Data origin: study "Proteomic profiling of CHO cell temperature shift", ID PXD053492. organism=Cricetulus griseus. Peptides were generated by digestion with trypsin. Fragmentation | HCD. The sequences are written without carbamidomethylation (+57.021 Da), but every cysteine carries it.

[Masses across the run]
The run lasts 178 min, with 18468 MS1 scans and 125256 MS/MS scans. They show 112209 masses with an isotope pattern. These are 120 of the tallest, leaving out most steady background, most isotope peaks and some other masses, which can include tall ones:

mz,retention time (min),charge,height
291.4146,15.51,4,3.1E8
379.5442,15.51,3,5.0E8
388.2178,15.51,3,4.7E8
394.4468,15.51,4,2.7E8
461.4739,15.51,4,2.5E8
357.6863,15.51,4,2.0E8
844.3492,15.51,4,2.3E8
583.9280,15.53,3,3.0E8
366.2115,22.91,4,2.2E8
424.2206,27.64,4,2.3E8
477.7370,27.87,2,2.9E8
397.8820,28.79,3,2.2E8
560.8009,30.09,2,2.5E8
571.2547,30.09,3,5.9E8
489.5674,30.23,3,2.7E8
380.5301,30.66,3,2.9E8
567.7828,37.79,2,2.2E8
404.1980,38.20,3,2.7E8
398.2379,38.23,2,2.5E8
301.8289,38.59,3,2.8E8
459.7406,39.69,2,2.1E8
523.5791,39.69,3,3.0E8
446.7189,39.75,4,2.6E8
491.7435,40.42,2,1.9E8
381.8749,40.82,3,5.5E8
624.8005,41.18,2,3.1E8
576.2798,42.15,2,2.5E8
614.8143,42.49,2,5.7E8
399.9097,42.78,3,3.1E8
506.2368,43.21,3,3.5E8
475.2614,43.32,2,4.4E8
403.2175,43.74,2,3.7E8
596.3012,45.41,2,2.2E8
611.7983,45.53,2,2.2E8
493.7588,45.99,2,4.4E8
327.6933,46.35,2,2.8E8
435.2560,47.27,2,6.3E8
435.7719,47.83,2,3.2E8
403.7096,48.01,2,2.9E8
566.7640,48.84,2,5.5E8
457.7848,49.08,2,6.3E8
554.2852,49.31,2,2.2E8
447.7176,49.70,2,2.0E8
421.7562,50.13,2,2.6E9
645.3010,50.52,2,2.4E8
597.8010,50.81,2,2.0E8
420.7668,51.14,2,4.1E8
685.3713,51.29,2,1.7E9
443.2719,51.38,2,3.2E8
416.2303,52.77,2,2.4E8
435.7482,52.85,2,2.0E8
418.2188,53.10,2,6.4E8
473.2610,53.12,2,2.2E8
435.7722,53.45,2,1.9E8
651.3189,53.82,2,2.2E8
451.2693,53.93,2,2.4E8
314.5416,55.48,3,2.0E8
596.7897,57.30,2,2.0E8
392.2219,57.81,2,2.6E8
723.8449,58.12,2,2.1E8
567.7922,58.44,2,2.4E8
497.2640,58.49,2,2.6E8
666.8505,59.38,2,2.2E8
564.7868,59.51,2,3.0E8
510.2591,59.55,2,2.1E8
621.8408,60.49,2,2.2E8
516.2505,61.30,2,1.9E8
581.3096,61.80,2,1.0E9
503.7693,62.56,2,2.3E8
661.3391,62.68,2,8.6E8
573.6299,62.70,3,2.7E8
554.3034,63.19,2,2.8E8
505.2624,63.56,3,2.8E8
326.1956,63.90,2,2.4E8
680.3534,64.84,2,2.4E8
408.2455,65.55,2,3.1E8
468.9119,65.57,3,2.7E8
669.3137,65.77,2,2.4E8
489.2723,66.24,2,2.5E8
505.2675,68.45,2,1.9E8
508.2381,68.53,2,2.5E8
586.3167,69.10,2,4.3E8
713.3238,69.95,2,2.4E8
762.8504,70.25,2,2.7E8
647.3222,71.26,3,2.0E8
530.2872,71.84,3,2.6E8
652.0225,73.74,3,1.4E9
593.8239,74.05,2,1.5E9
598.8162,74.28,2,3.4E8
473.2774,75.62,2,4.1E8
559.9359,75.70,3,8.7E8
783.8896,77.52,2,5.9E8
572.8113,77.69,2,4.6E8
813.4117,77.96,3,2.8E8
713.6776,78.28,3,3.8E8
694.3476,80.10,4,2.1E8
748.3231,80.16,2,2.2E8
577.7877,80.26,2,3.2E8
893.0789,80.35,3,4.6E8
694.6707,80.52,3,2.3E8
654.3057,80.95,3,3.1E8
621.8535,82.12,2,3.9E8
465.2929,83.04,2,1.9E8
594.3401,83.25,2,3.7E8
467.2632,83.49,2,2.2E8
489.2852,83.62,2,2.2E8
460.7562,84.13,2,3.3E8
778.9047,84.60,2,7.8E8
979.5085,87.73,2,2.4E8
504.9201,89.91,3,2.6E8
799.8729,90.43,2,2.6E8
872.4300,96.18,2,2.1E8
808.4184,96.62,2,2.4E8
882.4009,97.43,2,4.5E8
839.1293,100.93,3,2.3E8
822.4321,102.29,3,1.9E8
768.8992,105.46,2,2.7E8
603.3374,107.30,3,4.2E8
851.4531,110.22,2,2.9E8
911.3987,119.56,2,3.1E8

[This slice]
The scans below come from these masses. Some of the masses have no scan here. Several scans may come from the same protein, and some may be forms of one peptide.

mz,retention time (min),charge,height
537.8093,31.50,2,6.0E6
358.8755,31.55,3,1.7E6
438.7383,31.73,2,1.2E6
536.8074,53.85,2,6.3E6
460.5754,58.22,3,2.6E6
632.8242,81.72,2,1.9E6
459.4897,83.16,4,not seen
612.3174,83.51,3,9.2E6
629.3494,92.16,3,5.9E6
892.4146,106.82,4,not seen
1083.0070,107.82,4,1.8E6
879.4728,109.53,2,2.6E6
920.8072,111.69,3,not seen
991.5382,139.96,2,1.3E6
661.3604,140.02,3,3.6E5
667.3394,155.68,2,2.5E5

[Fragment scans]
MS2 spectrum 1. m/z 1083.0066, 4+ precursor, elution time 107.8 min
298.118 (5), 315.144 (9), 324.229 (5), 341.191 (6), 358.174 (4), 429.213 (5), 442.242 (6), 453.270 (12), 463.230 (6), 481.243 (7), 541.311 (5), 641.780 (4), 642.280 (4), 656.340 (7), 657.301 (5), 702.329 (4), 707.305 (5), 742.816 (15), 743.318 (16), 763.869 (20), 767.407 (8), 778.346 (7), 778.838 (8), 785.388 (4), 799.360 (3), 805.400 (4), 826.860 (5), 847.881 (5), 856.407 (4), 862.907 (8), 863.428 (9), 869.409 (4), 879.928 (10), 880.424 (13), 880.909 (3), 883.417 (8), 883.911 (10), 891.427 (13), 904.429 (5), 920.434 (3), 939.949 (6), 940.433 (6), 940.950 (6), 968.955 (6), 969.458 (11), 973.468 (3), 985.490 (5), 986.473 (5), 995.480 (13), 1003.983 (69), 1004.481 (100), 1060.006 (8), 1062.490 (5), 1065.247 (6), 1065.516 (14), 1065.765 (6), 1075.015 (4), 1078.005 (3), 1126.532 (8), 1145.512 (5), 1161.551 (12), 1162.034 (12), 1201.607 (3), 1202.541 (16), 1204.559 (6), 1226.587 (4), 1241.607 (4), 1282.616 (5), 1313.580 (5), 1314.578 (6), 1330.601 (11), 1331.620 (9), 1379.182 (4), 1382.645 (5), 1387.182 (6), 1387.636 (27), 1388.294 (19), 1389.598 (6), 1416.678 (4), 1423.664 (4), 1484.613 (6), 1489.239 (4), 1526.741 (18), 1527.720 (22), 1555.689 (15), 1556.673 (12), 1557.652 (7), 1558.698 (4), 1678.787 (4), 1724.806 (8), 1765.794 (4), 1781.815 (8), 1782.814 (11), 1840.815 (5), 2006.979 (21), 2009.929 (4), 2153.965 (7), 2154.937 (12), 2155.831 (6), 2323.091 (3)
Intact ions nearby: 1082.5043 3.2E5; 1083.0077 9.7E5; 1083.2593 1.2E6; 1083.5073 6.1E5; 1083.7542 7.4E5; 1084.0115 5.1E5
Candidates, best first:
* APPYCLAEAHQDMAPILEWQ(deam)PQGPTPVQGCSLEDVTGHK | 55%
* APPYCLAEAHQDMAPILEWQPQGPTPVQGCSLEDVTGHK selected as M+1 | 40%
A deamidated peptide is hard to tell from a heavier isotope of the unmodified one.
Ion assignments, assuming the first: {"324.229": "internal PIL", "341.191": "y3", "358.174": "internal PPY", "429.213": "b4", "442.242": "y4", "453.270": "internal PILE", "481.243": "internal PQGPT", "541.311": "y5", "656.340": "y6", "657.301": "y12-NH3^2", "702.329": "b6", "742.816": "b13^2", "743.318": "b13^2 isotope", "763.869": "y14^2", "778.346": "b14^2", "785.388": "y7", "805.400": "y15-H2O^2", "826.860": "b15^2", "862.907": "y16^2", "883.417": "b16^2", "883.911": "b16^2 isotope", "891.427": "y17^2", "939.949": "b17^2", "985.490": "y9", "995.480": "b18-H2O^2", "1003.983": "y19^2", "1004.481": "b18^2", "1060.006": "y20-NH3^2", "1065.247": "y38^4", "1145.512": "y10", "1161.551": "y21^2", "1162.034": "b20^2", "1202.541": "y11", "1282.616": "y23^2", "1313.580": "y12-NH3", "1314.578": "y12-NH3 isotope", "1330.601": "y12", "1379.182": "y25-NH3^2", "1387.636": "y37^3", "1484.613": "b13", "1526.741": "y14", "1555.689": "b14", "1678.787": "y30^2", "1724.806": "y16", "1765.794": "b16", "1781.815": "y17", "1782.814": "y17 isotope", "2006.979": "y19", "2323.091": "b20"}

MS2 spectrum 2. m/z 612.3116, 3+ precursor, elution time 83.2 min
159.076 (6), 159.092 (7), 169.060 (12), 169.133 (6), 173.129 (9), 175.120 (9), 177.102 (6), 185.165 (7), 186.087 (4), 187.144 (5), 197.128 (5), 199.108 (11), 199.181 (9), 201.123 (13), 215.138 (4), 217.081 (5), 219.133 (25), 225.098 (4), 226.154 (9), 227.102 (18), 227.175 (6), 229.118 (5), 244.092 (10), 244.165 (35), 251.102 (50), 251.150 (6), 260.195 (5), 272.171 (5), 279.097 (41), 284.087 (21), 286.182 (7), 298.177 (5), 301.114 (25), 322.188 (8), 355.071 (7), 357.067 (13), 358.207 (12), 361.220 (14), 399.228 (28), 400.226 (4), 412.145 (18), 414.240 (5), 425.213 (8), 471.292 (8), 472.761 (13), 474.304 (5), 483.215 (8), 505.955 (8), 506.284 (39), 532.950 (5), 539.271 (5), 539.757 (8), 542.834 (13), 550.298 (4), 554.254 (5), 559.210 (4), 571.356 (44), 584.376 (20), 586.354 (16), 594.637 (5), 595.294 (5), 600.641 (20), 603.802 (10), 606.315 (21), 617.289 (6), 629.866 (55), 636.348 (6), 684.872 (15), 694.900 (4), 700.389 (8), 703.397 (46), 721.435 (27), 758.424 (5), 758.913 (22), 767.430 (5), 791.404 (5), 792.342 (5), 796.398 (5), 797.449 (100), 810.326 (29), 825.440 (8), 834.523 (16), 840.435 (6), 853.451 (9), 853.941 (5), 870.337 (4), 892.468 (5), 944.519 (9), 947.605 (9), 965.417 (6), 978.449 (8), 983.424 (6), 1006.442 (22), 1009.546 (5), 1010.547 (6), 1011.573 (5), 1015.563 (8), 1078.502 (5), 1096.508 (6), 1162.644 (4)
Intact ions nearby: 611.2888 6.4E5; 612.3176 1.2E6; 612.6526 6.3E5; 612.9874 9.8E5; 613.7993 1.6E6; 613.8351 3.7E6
Candidates, best first:
* EGDQFSSHLIHLLNPK | 90%
Ion assignments: {"159.076": "a2", "169.060": "b2-H2O", "226.154": "y2-H2O", "244.165": "y2", "284.087": "b3-H2O", "301.114": "internal GDQ", "358.207": "y3", "361.220": "y6^2", "412.145": "b4-H2O", "425.213": "internal SSHL", "471.292": "y4", "474.304": "y8^2", "542.834": "y9^2", "550.298": "y14^3", "559.210": "b5-H2O", "584.376": "y5", "586.354": "y10^2", "606.315": "precursor-H2O^3", "617.289": "b11-H2O^2", "629.866": "y11^2", "703.397": "y12^2", "721.435": "y6", "758.424": "y13-H2O^2", "758.913": "y13-NH3^2", "767.430": "y13^2", "796.398": "b14^2", "834.523": "y7", "853.451": "y15^2", "870.337": "b8-H2O", "947.605": "y8", "983.424": "b9-H2O", "1096.508": "b10-H2O"}

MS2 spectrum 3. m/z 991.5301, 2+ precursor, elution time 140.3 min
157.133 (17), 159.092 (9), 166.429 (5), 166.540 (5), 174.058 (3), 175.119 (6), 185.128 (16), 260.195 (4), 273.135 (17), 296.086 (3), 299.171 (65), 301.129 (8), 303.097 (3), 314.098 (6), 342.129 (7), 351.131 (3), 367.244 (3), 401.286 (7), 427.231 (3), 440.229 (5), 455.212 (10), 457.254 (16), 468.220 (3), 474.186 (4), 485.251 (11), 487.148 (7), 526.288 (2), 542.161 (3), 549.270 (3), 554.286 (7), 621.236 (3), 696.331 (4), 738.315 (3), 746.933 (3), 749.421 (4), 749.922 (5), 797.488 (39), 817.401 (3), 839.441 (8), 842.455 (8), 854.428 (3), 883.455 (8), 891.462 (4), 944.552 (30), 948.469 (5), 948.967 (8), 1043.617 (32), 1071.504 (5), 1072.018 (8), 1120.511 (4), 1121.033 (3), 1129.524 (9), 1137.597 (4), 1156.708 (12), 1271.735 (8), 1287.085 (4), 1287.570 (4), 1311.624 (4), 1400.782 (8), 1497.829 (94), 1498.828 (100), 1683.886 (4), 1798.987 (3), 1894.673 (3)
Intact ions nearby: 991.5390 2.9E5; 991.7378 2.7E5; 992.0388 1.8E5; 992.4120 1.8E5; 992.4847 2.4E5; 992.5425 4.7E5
Candidates, best first:
* AINWPEDIVFPALDILR | 90%
Ion assignments: {"157.133": "a2", "159.092": "Imm-W", "175.119": "y1", "185.128": "b2", "273.135": "internal NW-CO", "299.171": "b3", "301.129": "internal NW", "342.129": "internal PED", "401.286": "y3", "455.212": "internal PEDI", "457.254": "a4", "468.220": "b4-NH3", "485.251": "b4", "749.421": "y13^2", "749.922": "y13^2 isotope", "797.488": "y7", "842.455": "y14^2", "944.552": "y8", "1043.617": "y9", "1156.708": "y10", "1271.735": "y11", "1400.782": "y12", "1497.829": "y13", "1498.828": "y13 isotope", "1683.886": "y14"}

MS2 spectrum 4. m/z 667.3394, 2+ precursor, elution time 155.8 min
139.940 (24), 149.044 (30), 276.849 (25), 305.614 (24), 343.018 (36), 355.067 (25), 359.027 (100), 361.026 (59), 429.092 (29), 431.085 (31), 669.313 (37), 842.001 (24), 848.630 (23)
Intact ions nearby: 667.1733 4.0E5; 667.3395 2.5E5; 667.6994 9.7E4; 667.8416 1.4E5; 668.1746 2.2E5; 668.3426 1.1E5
Candidates, best first: no peptide assigned

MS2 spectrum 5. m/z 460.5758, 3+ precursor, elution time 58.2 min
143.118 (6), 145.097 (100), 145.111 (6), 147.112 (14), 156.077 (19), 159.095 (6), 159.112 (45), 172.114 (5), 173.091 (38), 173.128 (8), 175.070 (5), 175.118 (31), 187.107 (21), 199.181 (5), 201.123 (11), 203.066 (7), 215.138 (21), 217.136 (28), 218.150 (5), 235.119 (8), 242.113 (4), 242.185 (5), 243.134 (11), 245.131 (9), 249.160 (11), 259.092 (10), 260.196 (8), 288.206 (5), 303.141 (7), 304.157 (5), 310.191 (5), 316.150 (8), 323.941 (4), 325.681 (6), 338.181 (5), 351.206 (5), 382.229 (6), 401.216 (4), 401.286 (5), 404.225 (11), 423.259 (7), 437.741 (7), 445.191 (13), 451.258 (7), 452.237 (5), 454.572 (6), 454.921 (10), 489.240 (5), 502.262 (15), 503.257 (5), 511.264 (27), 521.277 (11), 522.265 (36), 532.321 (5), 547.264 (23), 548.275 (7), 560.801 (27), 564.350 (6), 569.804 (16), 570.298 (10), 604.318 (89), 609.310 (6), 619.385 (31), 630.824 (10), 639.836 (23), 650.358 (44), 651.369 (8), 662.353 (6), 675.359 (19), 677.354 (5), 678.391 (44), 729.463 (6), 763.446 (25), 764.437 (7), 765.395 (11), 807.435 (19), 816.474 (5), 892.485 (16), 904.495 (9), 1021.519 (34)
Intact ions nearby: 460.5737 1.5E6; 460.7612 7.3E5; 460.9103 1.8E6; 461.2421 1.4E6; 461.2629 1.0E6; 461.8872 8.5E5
Candidates, best first:
* TASVEEIKAFER | 99%
Ion assignments: {"145.097": "a2", "159.112": "internal SV-CO", "173.091": "b2", "175.118": "y1", "187.107": "internal SV", "215.138": "internal EI-CO", "242.113": "b3-H2O", "242.185": "internal IK", "243.134": "internal EI", "259.092": "internal EE", "304.157": "y2", "316.150": "internal SVE", "325.681": "y5^2", "382.229": "y6^2", "437.741": "y7-H2O^2", "445.191": "internal SVEE", "454.572": "precursor-H2O^3", "502.262": "y8-H2O^2", "511.264": "y8^2", "522.265": "y4", "560.801": "y9^2", "604.318": "y10^2", "630.824": "y11-H2O^2", "639.836": "y11^2", "650.358": "y5", "763.446": "y6", "892.485": "y7", "1021.519": "y8"}

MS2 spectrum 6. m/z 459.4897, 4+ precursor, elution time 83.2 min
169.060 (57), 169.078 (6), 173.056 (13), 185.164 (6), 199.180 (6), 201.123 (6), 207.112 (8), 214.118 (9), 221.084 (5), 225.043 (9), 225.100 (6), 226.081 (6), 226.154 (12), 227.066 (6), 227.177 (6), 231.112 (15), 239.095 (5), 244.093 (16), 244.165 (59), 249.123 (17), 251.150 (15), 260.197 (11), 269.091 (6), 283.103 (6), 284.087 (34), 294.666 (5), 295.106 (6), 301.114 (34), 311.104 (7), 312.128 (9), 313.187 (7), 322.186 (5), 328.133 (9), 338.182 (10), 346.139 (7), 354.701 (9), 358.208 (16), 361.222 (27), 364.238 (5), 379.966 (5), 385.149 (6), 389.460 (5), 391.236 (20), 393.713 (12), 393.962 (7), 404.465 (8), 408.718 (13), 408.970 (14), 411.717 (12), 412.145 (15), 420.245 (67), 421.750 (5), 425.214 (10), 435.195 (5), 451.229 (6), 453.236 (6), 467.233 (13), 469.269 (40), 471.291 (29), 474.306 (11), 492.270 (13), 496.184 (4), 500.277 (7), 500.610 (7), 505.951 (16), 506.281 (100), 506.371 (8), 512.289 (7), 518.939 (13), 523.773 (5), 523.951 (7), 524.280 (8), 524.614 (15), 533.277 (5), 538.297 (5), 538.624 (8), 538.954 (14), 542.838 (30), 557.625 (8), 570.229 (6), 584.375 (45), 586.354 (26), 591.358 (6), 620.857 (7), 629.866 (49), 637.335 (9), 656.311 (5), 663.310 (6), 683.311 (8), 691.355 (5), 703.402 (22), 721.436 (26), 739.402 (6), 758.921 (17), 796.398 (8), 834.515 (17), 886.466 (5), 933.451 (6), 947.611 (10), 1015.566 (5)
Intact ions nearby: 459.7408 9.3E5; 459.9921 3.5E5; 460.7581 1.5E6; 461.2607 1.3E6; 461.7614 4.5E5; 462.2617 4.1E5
The same neutral mass as scan 2, in a different charge state and at about the same time. Recurring here: that scan's y6^2, y7, y8, y8^2, y9^2, y10^2, y11^2 and y12^2.
Candidates, best first:
* EGDQFSSHLIHLLNPK | 99%
Ion assignments: {"169.060": "b2-H2O", "173.056": "internal GD", "199.180": "internal LI-CO", "225.100": "internal SH", "226.154": "y2-H2O", "227.177": "internal LI", "244.093": "internal DQ", "244.165": "y2", "251.150": "internal HL", "284.087": "b3-H2O", "301.114": "internal GDQ", "312.128": "internal SSH", "338.182": "internal SHL", "358.208": "y3", "361.222": "y6^2", "391.236": "y10^3", "412.145": "b4-H2O", "420.245": "y11^3", "425.214": "internal SSHL", "469.269": "y12^3", "471.291": "y4", "474.306": "y8^2", "542.838": "y9^2", "584.375": "y5", "586.354": "y10^2", "620.857": "y11-H2O^2", "629.866": "y11^2", "703.402": "y12^2", "721.436": "y6", "758.921": "y13-NH3^2", "796.398": "b14^2", "834.515": "y7", "947.611": "y8"}

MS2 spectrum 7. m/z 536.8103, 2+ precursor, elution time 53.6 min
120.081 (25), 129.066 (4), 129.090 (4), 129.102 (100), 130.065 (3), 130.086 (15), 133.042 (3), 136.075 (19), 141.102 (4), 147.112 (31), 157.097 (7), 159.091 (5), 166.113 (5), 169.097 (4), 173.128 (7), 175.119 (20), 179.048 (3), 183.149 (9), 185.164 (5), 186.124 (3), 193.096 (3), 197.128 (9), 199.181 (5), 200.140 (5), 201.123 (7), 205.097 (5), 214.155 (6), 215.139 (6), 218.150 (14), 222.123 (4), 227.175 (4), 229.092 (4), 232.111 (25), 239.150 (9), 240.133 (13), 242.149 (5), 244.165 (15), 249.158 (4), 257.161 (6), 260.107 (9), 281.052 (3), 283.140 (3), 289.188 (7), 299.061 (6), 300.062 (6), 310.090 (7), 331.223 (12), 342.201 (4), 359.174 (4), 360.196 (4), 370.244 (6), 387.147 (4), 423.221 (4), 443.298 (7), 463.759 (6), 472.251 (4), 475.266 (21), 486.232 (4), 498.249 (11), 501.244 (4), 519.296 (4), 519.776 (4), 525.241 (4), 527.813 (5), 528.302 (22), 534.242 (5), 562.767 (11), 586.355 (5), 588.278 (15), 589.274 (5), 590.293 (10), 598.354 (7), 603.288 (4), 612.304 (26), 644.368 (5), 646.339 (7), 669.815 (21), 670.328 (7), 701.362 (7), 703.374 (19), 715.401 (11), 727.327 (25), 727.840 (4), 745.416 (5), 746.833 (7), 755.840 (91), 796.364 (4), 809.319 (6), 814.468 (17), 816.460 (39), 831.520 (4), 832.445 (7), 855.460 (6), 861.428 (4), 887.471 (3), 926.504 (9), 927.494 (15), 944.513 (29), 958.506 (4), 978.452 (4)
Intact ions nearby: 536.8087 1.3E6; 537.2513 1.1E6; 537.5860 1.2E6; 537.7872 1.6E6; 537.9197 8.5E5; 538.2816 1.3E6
Candidates, best first:
* KQILDWAAK | 99%
Ion assignments: {"129.102": "y1-H2O", "130.086": "y1-NH3", "147.112": "y1", "159.091": "Imm-W", "200.140": "y2-H2O", "201.123": "y2-NH3", "218.150": "y2", "239.150": "b2-H2O", "240.133": "b2-NH3", "257.161": "b2", "289.188": "y3", "342.201": "internal ILD", "370.244": "b3", "463.759": "b8^2", "475.266": "y4", "486.232": "internal LDWA", "528.302": "precursor-NH3^2", "590.293": "y5", "598.354": "b5", "703.374": "y6", "816.460": "y7", "926.504": "b8", "927.494": "y8-NH3", "944.513": "y8"}

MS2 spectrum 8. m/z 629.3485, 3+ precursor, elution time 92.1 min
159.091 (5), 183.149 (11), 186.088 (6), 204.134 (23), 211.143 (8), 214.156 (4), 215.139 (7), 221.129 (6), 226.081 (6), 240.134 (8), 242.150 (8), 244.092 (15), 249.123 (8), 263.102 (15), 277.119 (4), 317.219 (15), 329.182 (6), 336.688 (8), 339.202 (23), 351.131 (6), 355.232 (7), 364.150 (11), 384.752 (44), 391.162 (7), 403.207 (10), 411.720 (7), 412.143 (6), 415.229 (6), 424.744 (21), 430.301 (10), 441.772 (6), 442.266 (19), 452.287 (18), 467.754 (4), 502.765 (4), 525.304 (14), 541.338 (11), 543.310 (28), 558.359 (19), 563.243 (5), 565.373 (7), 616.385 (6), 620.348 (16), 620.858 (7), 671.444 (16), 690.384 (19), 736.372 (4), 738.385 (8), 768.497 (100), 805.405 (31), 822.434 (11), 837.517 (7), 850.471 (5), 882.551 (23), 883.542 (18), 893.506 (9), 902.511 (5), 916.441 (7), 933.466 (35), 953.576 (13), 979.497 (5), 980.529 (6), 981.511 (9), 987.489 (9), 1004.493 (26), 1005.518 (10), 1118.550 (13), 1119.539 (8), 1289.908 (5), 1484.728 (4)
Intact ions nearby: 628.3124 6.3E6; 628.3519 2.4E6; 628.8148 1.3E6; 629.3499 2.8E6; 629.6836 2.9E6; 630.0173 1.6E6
Candidates, best first:
* KEALTFDQANPIQILGK | 99%
Ion assignments: {"183.149": "internal PI-CO", "186.088": "internal AN", "204.134": "y2", "211.143": "internal PI", "214.156": "internal IQ-CO", "215.139": "internal LT", "221.129": "internal TF-CO", "240.134": "b2-H2O", "242.150": "internal IQ", "244.092": "internal DQ", "249.123": "internal TF", "263.102": "internal FD", "317.219": "y3", "329.182": "b3", "336.688": "b6-H2O^2", "339.202": "internal PIQ", "355.232": "internal IQI", "364.150": "internal TFD", "384.752": "y7^2", "391.162": "internal FDQ", "403.207": "b7^2", "430.301": "y4", "441.772": "y8^2", "442.266": "b4", "452.287": "internal PIQI", "525.304": "b5-H2O", "541.338": "y5-NH3", "543.310": "b5", "558.359": "y5", "565.373": "internal PIQIL", "671.444": "y6", "690.384": "b6", "768.497": "y7", "805.405": "b7", "882.551": "y8", "916.441": "b8-NH3", "933.466": "b8", "953.576": "y9", "987.489": "b9-NH3", "1004.493": "b9", "1118.550": "b10"}

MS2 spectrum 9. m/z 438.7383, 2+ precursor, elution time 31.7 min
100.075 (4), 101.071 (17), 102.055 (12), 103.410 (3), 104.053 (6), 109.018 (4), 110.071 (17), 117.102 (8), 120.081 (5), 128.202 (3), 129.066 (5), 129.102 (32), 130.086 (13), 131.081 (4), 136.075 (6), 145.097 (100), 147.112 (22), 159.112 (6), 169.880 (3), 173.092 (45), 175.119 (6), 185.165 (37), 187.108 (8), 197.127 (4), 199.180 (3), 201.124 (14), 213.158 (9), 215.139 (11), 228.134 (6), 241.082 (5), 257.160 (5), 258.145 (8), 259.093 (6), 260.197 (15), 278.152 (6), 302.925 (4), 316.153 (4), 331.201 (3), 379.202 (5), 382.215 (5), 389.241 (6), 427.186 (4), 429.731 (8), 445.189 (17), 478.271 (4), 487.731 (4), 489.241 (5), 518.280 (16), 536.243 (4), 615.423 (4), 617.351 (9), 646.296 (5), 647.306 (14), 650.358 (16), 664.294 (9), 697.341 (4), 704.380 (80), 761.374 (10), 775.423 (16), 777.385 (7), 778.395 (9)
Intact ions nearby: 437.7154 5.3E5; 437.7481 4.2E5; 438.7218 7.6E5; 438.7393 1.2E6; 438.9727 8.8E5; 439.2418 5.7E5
Compared with scan 5, the neutral mass is about 503.24 Da lighter. Shared peaks include scan 5's b2. Moved by the same mass: scan 5's y5 to 147.112 (y1 here), y6 to 260.197 (y2 here), y7 to 389.241 (y3 here), y8 to 518.280 (y4 here).
Candidates, best first:
* TASVEEIK | 90%
Ion assignments: {"102.055": "Imm-E", "129.102": "y1-H2O", "130.086": "y1-NH3", "145.097": "a2", "147.112": "y1", "159.112": "internal SV-CO", "173.092": "b2", "187.108": "internal SV", "241.082": "internal EE-H2O", "258.145": "internal ASV", "259.093": "internal EE", "260.197": "y2", "379.202": "y7-H2O^2", "389.241": "y3", "429.731": "precursor-H2O^2", "518.280": "y4", "617.351": "y5", "704.380": "y6", "775.423": "y7"}

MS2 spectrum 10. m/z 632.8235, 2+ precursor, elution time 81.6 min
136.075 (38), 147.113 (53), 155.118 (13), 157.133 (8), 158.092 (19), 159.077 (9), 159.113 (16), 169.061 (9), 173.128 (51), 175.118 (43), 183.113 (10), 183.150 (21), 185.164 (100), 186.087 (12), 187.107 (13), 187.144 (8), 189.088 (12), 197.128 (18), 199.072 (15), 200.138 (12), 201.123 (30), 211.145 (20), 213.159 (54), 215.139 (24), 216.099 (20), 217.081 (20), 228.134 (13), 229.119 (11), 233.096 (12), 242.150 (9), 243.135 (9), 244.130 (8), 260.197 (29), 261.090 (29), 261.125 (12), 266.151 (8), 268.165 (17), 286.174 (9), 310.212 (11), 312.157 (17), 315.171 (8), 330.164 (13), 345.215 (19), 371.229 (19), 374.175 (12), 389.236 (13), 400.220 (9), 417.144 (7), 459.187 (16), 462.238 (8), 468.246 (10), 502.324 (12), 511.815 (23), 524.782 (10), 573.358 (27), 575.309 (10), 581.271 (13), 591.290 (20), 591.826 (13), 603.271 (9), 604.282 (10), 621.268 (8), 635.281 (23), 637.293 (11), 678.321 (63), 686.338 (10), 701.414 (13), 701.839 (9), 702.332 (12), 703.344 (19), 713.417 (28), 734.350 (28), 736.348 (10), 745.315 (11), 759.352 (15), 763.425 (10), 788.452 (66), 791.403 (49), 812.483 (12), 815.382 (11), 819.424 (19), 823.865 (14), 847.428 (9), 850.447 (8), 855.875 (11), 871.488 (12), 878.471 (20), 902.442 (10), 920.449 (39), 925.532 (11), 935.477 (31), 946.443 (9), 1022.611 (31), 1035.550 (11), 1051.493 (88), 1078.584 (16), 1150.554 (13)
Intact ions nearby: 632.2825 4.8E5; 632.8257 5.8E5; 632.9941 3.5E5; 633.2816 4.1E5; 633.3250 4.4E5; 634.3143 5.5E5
Candidates, best first:
* ESLM(ox)SQAIELK | 99%
Ion assignments: {"147.113": "y1", "189.088": "a2", "199.072": "b2-H2O", "217.081": "b2", "260.197": "y2", "312.157": "b3-H2O", "330.164": "b3", "371.229": "y3-H2O", "389.236": "y3", "400.220": "internal SQAI", "459.187": "b4-H2O", "468.246": "y8^2", "502.324": "y4", "524.782": "y9^2", "573.358": "y5", "701.414": "y6", "745.315": "b7-H2O", "788.452": "y7", "871.488": "y8-CH4SO", "935.477": "y8"}

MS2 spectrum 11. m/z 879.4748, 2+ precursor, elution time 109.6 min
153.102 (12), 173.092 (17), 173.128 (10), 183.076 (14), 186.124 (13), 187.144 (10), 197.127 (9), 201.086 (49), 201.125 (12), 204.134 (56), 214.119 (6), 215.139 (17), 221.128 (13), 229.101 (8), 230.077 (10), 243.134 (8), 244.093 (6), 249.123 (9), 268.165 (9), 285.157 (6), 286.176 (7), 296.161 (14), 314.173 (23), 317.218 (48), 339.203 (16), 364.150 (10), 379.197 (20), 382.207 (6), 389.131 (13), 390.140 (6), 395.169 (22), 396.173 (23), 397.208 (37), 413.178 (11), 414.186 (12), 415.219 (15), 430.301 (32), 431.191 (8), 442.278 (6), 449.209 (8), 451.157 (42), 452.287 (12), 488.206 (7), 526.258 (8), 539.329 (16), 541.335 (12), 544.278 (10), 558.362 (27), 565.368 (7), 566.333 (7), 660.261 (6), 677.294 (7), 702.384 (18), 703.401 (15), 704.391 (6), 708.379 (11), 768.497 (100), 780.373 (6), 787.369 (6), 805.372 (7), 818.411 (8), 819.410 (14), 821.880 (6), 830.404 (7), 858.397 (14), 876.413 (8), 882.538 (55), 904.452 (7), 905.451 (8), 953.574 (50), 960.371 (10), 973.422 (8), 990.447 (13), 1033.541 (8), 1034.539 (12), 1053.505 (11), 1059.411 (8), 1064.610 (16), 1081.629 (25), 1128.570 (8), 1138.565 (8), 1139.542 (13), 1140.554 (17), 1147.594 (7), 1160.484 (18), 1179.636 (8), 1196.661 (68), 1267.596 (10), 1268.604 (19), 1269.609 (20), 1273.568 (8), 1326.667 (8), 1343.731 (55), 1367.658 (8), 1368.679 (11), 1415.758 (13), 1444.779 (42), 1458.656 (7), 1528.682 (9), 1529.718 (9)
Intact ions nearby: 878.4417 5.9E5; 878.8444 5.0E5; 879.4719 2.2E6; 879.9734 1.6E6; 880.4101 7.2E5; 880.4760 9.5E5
Compared with scan 8, the neutral mass is about 128.09 Da lighter. Shared peaks include scan 8's y2, y3, y4, y5, y7, y8 and y9. Shifted by that mass: scan 8's b3 to 201.086 (b2 here), b4 to 314.173 (b3 here), b5 to 415.219 (b4 here), b8 to 805.372 (b7 here), b9 to 876.413 (b8 here).
Candidates, best first:
* EALTFDQANPIQILGK | 99%
Ion assignments: {"173.092": "a2", "183.076": "b2-H2O", "186.124": "y2-H2O", "187.144": "internal LT-CO", "197.127": "internal LT-H2O", "201.086": "b2", "204.134": "y2", "215.139": "internal LT", "221.128": "internal TF-CO", "244.093": "internal DQ", "249.123": "internal TF", "286.176": "a3", "296.161": "b3-H2O", "314.173": "b3", "317.218": "y3", "339.203": "internal PIQ", "364.150": "internal TFD", "397.208": "b4-H2O", "415.219": "b4", "430.301": "y4", "452.287": "internal PIQI", "541.335": "y5-NH3", "544.278": "b5-H2O", "558.362": "y5", "565.368": "internal PIQIL", "768.497": "y7", "787.369": "b7-H2O", "805.372": "b7", "858.397": "b8-H2O", "876.413": "b8", "882.538": "y8", "953.574": "y9", "973.422": "b9-NH3", "990.447": "b9", "1064.610": "y10-NH3", "1081.629": "y10", "1179.636": "y11-NH3", "1196.661": "y11", "1343.731": "y12", "1444.779": "y13"}

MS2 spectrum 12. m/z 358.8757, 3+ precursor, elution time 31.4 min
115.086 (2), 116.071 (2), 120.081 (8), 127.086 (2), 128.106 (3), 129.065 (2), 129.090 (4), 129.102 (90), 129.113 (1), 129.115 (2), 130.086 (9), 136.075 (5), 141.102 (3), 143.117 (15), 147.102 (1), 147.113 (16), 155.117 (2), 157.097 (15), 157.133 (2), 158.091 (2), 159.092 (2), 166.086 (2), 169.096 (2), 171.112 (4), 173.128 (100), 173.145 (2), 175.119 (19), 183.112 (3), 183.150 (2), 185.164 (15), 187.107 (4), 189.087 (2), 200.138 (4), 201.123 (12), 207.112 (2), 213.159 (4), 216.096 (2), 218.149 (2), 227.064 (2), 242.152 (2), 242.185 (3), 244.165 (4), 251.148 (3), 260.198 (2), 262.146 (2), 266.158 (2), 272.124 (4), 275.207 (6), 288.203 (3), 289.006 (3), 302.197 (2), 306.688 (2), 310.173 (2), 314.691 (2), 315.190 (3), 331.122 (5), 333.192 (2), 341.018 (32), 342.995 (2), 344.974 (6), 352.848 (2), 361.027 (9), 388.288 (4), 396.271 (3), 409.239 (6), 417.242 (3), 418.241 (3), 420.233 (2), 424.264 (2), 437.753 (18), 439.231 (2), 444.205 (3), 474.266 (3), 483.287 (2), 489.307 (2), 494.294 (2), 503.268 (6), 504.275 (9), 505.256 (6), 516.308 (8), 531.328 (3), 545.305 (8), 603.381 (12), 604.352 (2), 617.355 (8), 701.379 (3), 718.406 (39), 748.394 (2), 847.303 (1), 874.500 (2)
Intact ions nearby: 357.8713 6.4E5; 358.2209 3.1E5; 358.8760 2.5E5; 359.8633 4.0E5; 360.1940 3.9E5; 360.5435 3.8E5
Candidates, best first:
* SLGVDSQIKK | 99%
Ion assignments: {"129.102": "y1-H2O", "130.086": "y1-NH3", "147.113": "y1", "173.128": "a2", "183.112": "b2-H2O", "201.123": "b2", "272.124": "internal GVD", "275.207": "y2", "302.197": "y5^2", "331.122": "internal DSQ", "388.288": "y3", "409.239": "y7^2", "437.753": "y8^2", "444.205": "internal DSQI", "494.294": "y9^2", "603.381": "y5", "701.379": "y6-NH3", "718.406": "y6", "874.500": "y8"}

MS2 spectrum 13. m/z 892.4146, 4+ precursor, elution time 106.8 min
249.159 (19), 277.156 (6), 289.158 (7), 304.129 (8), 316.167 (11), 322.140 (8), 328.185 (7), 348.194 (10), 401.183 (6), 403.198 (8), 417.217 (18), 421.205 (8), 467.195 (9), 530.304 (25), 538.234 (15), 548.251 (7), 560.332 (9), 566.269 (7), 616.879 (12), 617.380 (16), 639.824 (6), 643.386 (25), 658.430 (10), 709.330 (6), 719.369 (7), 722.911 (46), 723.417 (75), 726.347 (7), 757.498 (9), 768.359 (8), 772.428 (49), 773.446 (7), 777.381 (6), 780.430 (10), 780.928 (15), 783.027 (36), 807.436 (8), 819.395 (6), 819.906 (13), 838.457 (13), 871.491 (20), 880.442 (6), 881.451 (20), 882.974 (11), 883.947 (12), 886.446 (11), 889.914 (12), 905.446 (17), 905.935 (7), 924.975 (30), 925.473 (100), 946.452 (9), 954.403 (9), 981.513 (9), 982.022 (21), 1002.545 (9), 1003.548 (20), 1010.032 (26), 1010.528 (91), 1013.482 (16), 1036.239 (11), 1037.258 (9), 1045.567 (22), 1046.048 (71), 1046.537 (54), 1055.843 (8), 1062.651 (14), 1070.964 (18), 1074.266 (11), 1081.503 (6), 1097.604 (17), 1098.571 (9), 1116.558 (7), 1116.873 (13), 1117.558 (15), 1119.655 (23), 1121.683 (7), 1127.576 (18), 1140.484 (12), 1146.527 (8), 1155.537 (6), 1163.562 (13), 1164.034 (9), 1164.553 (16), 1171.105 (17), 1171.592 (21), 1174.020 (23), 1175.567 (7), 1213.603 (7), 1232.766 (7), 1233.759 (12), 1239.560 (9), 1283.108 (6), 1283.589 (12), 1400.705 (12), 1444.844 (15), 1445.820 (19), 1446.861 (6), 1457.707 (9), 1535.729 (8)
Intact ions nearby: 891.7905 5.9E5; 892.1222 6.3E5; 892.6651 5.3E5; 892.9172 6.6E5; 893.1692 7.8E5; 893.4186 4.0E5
Candidates, best first:
* MSPSTSDVTVHLESCHLDLGPEGDMVELIQNR | 90%
Ion assignments: {"289.158": "y2", "417.217": "y3", "530.304": "y4", "643.386": "y5", "772.428": "y6", "777.381": "y14-NH3^2", "871.491": "y7", "1002.545": "y8", "1116.873": "y30^3", "1117.558": "y9", "1400.705": "y12", "1457.707": "y13"}

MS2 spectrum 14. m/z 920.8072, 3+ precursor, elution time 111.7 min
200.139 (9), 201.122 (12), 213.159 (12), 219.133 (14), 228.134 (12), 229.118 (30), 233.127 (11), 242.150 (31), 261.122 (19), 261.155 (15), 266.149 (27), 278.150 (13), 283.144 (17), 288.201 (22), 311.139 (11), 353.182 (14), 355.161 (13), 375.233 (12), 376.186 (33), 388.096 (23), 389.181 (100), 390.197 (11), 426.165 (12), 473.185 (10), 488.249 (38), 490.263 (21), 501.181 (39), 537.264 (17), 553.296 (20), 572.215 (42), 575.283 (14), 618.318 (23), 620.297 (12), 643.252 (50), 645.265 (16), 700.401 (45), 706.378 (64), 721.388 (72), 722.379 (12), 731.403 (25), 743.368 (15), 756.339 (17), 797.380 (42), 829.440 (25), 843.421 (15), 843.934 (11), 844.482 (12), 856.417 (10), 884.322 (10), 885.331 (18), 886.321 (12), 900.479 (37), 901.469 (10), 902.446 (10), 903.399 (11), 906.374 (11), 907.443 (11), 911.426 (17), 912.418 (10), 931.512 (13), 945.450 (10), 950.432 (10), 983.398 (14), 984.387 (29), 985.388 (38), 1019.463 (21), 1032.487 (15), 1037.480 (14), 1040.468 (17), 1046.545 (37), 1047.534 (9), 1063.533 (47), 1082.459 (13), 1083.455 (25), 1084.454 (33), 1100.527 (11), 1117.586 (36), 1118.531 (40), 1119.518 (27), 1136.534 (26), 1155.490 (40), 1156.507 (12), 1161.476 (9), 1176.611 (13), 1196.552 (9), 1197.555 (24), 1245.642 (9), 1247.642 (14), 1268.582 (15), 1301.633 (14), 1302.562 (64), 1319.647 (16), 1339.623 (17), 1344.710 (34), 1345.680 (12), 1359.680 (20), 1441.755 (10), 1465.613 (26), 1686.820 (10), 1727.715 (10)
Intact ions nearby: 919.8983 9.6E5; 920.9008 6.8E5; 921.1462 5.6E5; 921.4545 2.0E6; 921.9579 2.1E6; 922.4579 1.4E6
Candidates, best first:
* VTSPPAPQEPLDSPPALYAEPLDSLR | 99%
Ion assignments: {"201.122": "b2", "266.149": "internal PPA", "288.201": "y2", "353.182": "internal SPPA", "355.161": "internal PQE", "375.233": "y3", "490.263": "y4", "553.296": "b6", "620.297": "internal PPAPQE", "700.401": "y6", "721.388": "y13^2", "829.440": "y7", "900.479": "y8", "907.443": "b9", "1047.534": "y19-NH3^2", "1063.533": "y9", "1117.586": "b11", "1176.611": "y10", "1247.642": "y11", "1301.633": "b13-H2O", "1319.647": "b13", "1344.710": "y12", "1441.755": "y13"}
Looks chimeric with: LQMEAGLCEEQLNQADSLLQSDIR (3+, m/z 921.11): b2 242.150, y5 618.318, y6 731.403, b7 743.368, y7 844.482, b8 903.399, y8 931.512, y9 1046.545, y11 1245.642, y12 1359.680

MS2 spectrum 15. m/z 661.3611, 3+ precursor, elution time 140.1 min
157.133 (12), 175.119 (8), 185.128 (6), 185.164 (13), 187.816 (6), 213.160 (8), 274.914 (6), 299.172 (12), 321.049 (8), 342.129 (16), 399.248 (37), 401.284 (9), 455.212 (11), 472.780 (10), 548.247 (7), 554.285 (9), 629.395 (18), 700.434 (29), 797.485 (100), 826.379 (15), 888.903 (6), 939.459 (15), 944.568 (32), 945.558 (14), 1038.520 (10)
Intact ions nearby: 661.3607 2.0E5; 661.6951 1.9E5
Same neutral mass as scan 3, in a different charge state and at about the same time. The peaks in common include that scan's b2, b3, y1, y3, y7 and y8.
Candidates, best first:
* AINWPEDIVFPALDILR | 99%
Ion assignments: {"157.133": "a2", "175.119": "y1", "185.128": "b2", "185.164": "internal IV-CO", "213.160": "internal IV", "299.172": "b3", "342.129": "internal PED", "399.248": "y7^2", "401.284": "y3", "455.212": "internal PEDI", "472.780": "y8^2", "554.285": "internal PEDIV", "629.395": "y5", "700.434": "y6", "797.485": "y7", "826.379": "b7", "939.459": "b8", "944.568": "y8", "1038.520": "b9"}

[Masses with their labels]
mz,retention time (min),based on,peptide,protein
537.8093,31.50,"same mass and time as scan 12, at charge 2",SLGVDSQIKK,Plaa
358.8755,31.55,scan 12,SLGVDSQIKK,Plaa
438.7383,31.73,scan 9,TASVEEIK,Plaa
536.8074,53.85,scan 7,KQILDWAAK,Eng
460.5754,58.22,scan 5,TASVEEIKAFER,Plaa
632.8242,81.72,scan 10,ESLM(ox)SQAIELK,Plaa
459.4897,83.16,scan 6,EGDQFSSHLIHLLNPK,Plaa
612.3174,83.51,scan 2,EGDQFSSHLIHLLNPK,Plaa
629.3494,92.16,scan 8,KEALTFDQANPIQILGK,Plaa
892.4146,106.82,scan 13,MSPSTSDVTVHLESCHLDLGPEGDMVELIQNR,Eng
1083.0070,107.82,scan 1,APPYCLAEAHQDMAPILEWQ(deam)PQGPTPVQGCSLEDVTGHK (uncertain),Eng
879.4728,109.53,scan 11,EALTFDQANPIQILGK,Plaa
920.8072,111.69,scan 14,VTSPPAPQEPLDSPPALYAEPLDSLR,Dok1
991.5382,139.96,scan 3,AINWPEDIVFPALDILR,Plaa
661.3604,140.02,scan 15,AINWPEDIVFPALDILR,Plaa
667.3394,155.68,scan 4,not assigned,-

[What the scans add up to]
- Scans 1, 7 and 13: 3 peptides of Endoglin (Eng, A0A8C2MBV1). These scans cover residues 154-162, 188-226 and 489-520 of its 663 residues.
- Scans 2, 3, 5, 6, 8, 9, 10, 11, 12 and 15: 8 peptides of Phospholipase A-2-activating protein (Plaa, G3HH63). These scans cover residues 304-315, 538-554, 602-618, 635-650, 681-691 and 765-774 of its 795 residues.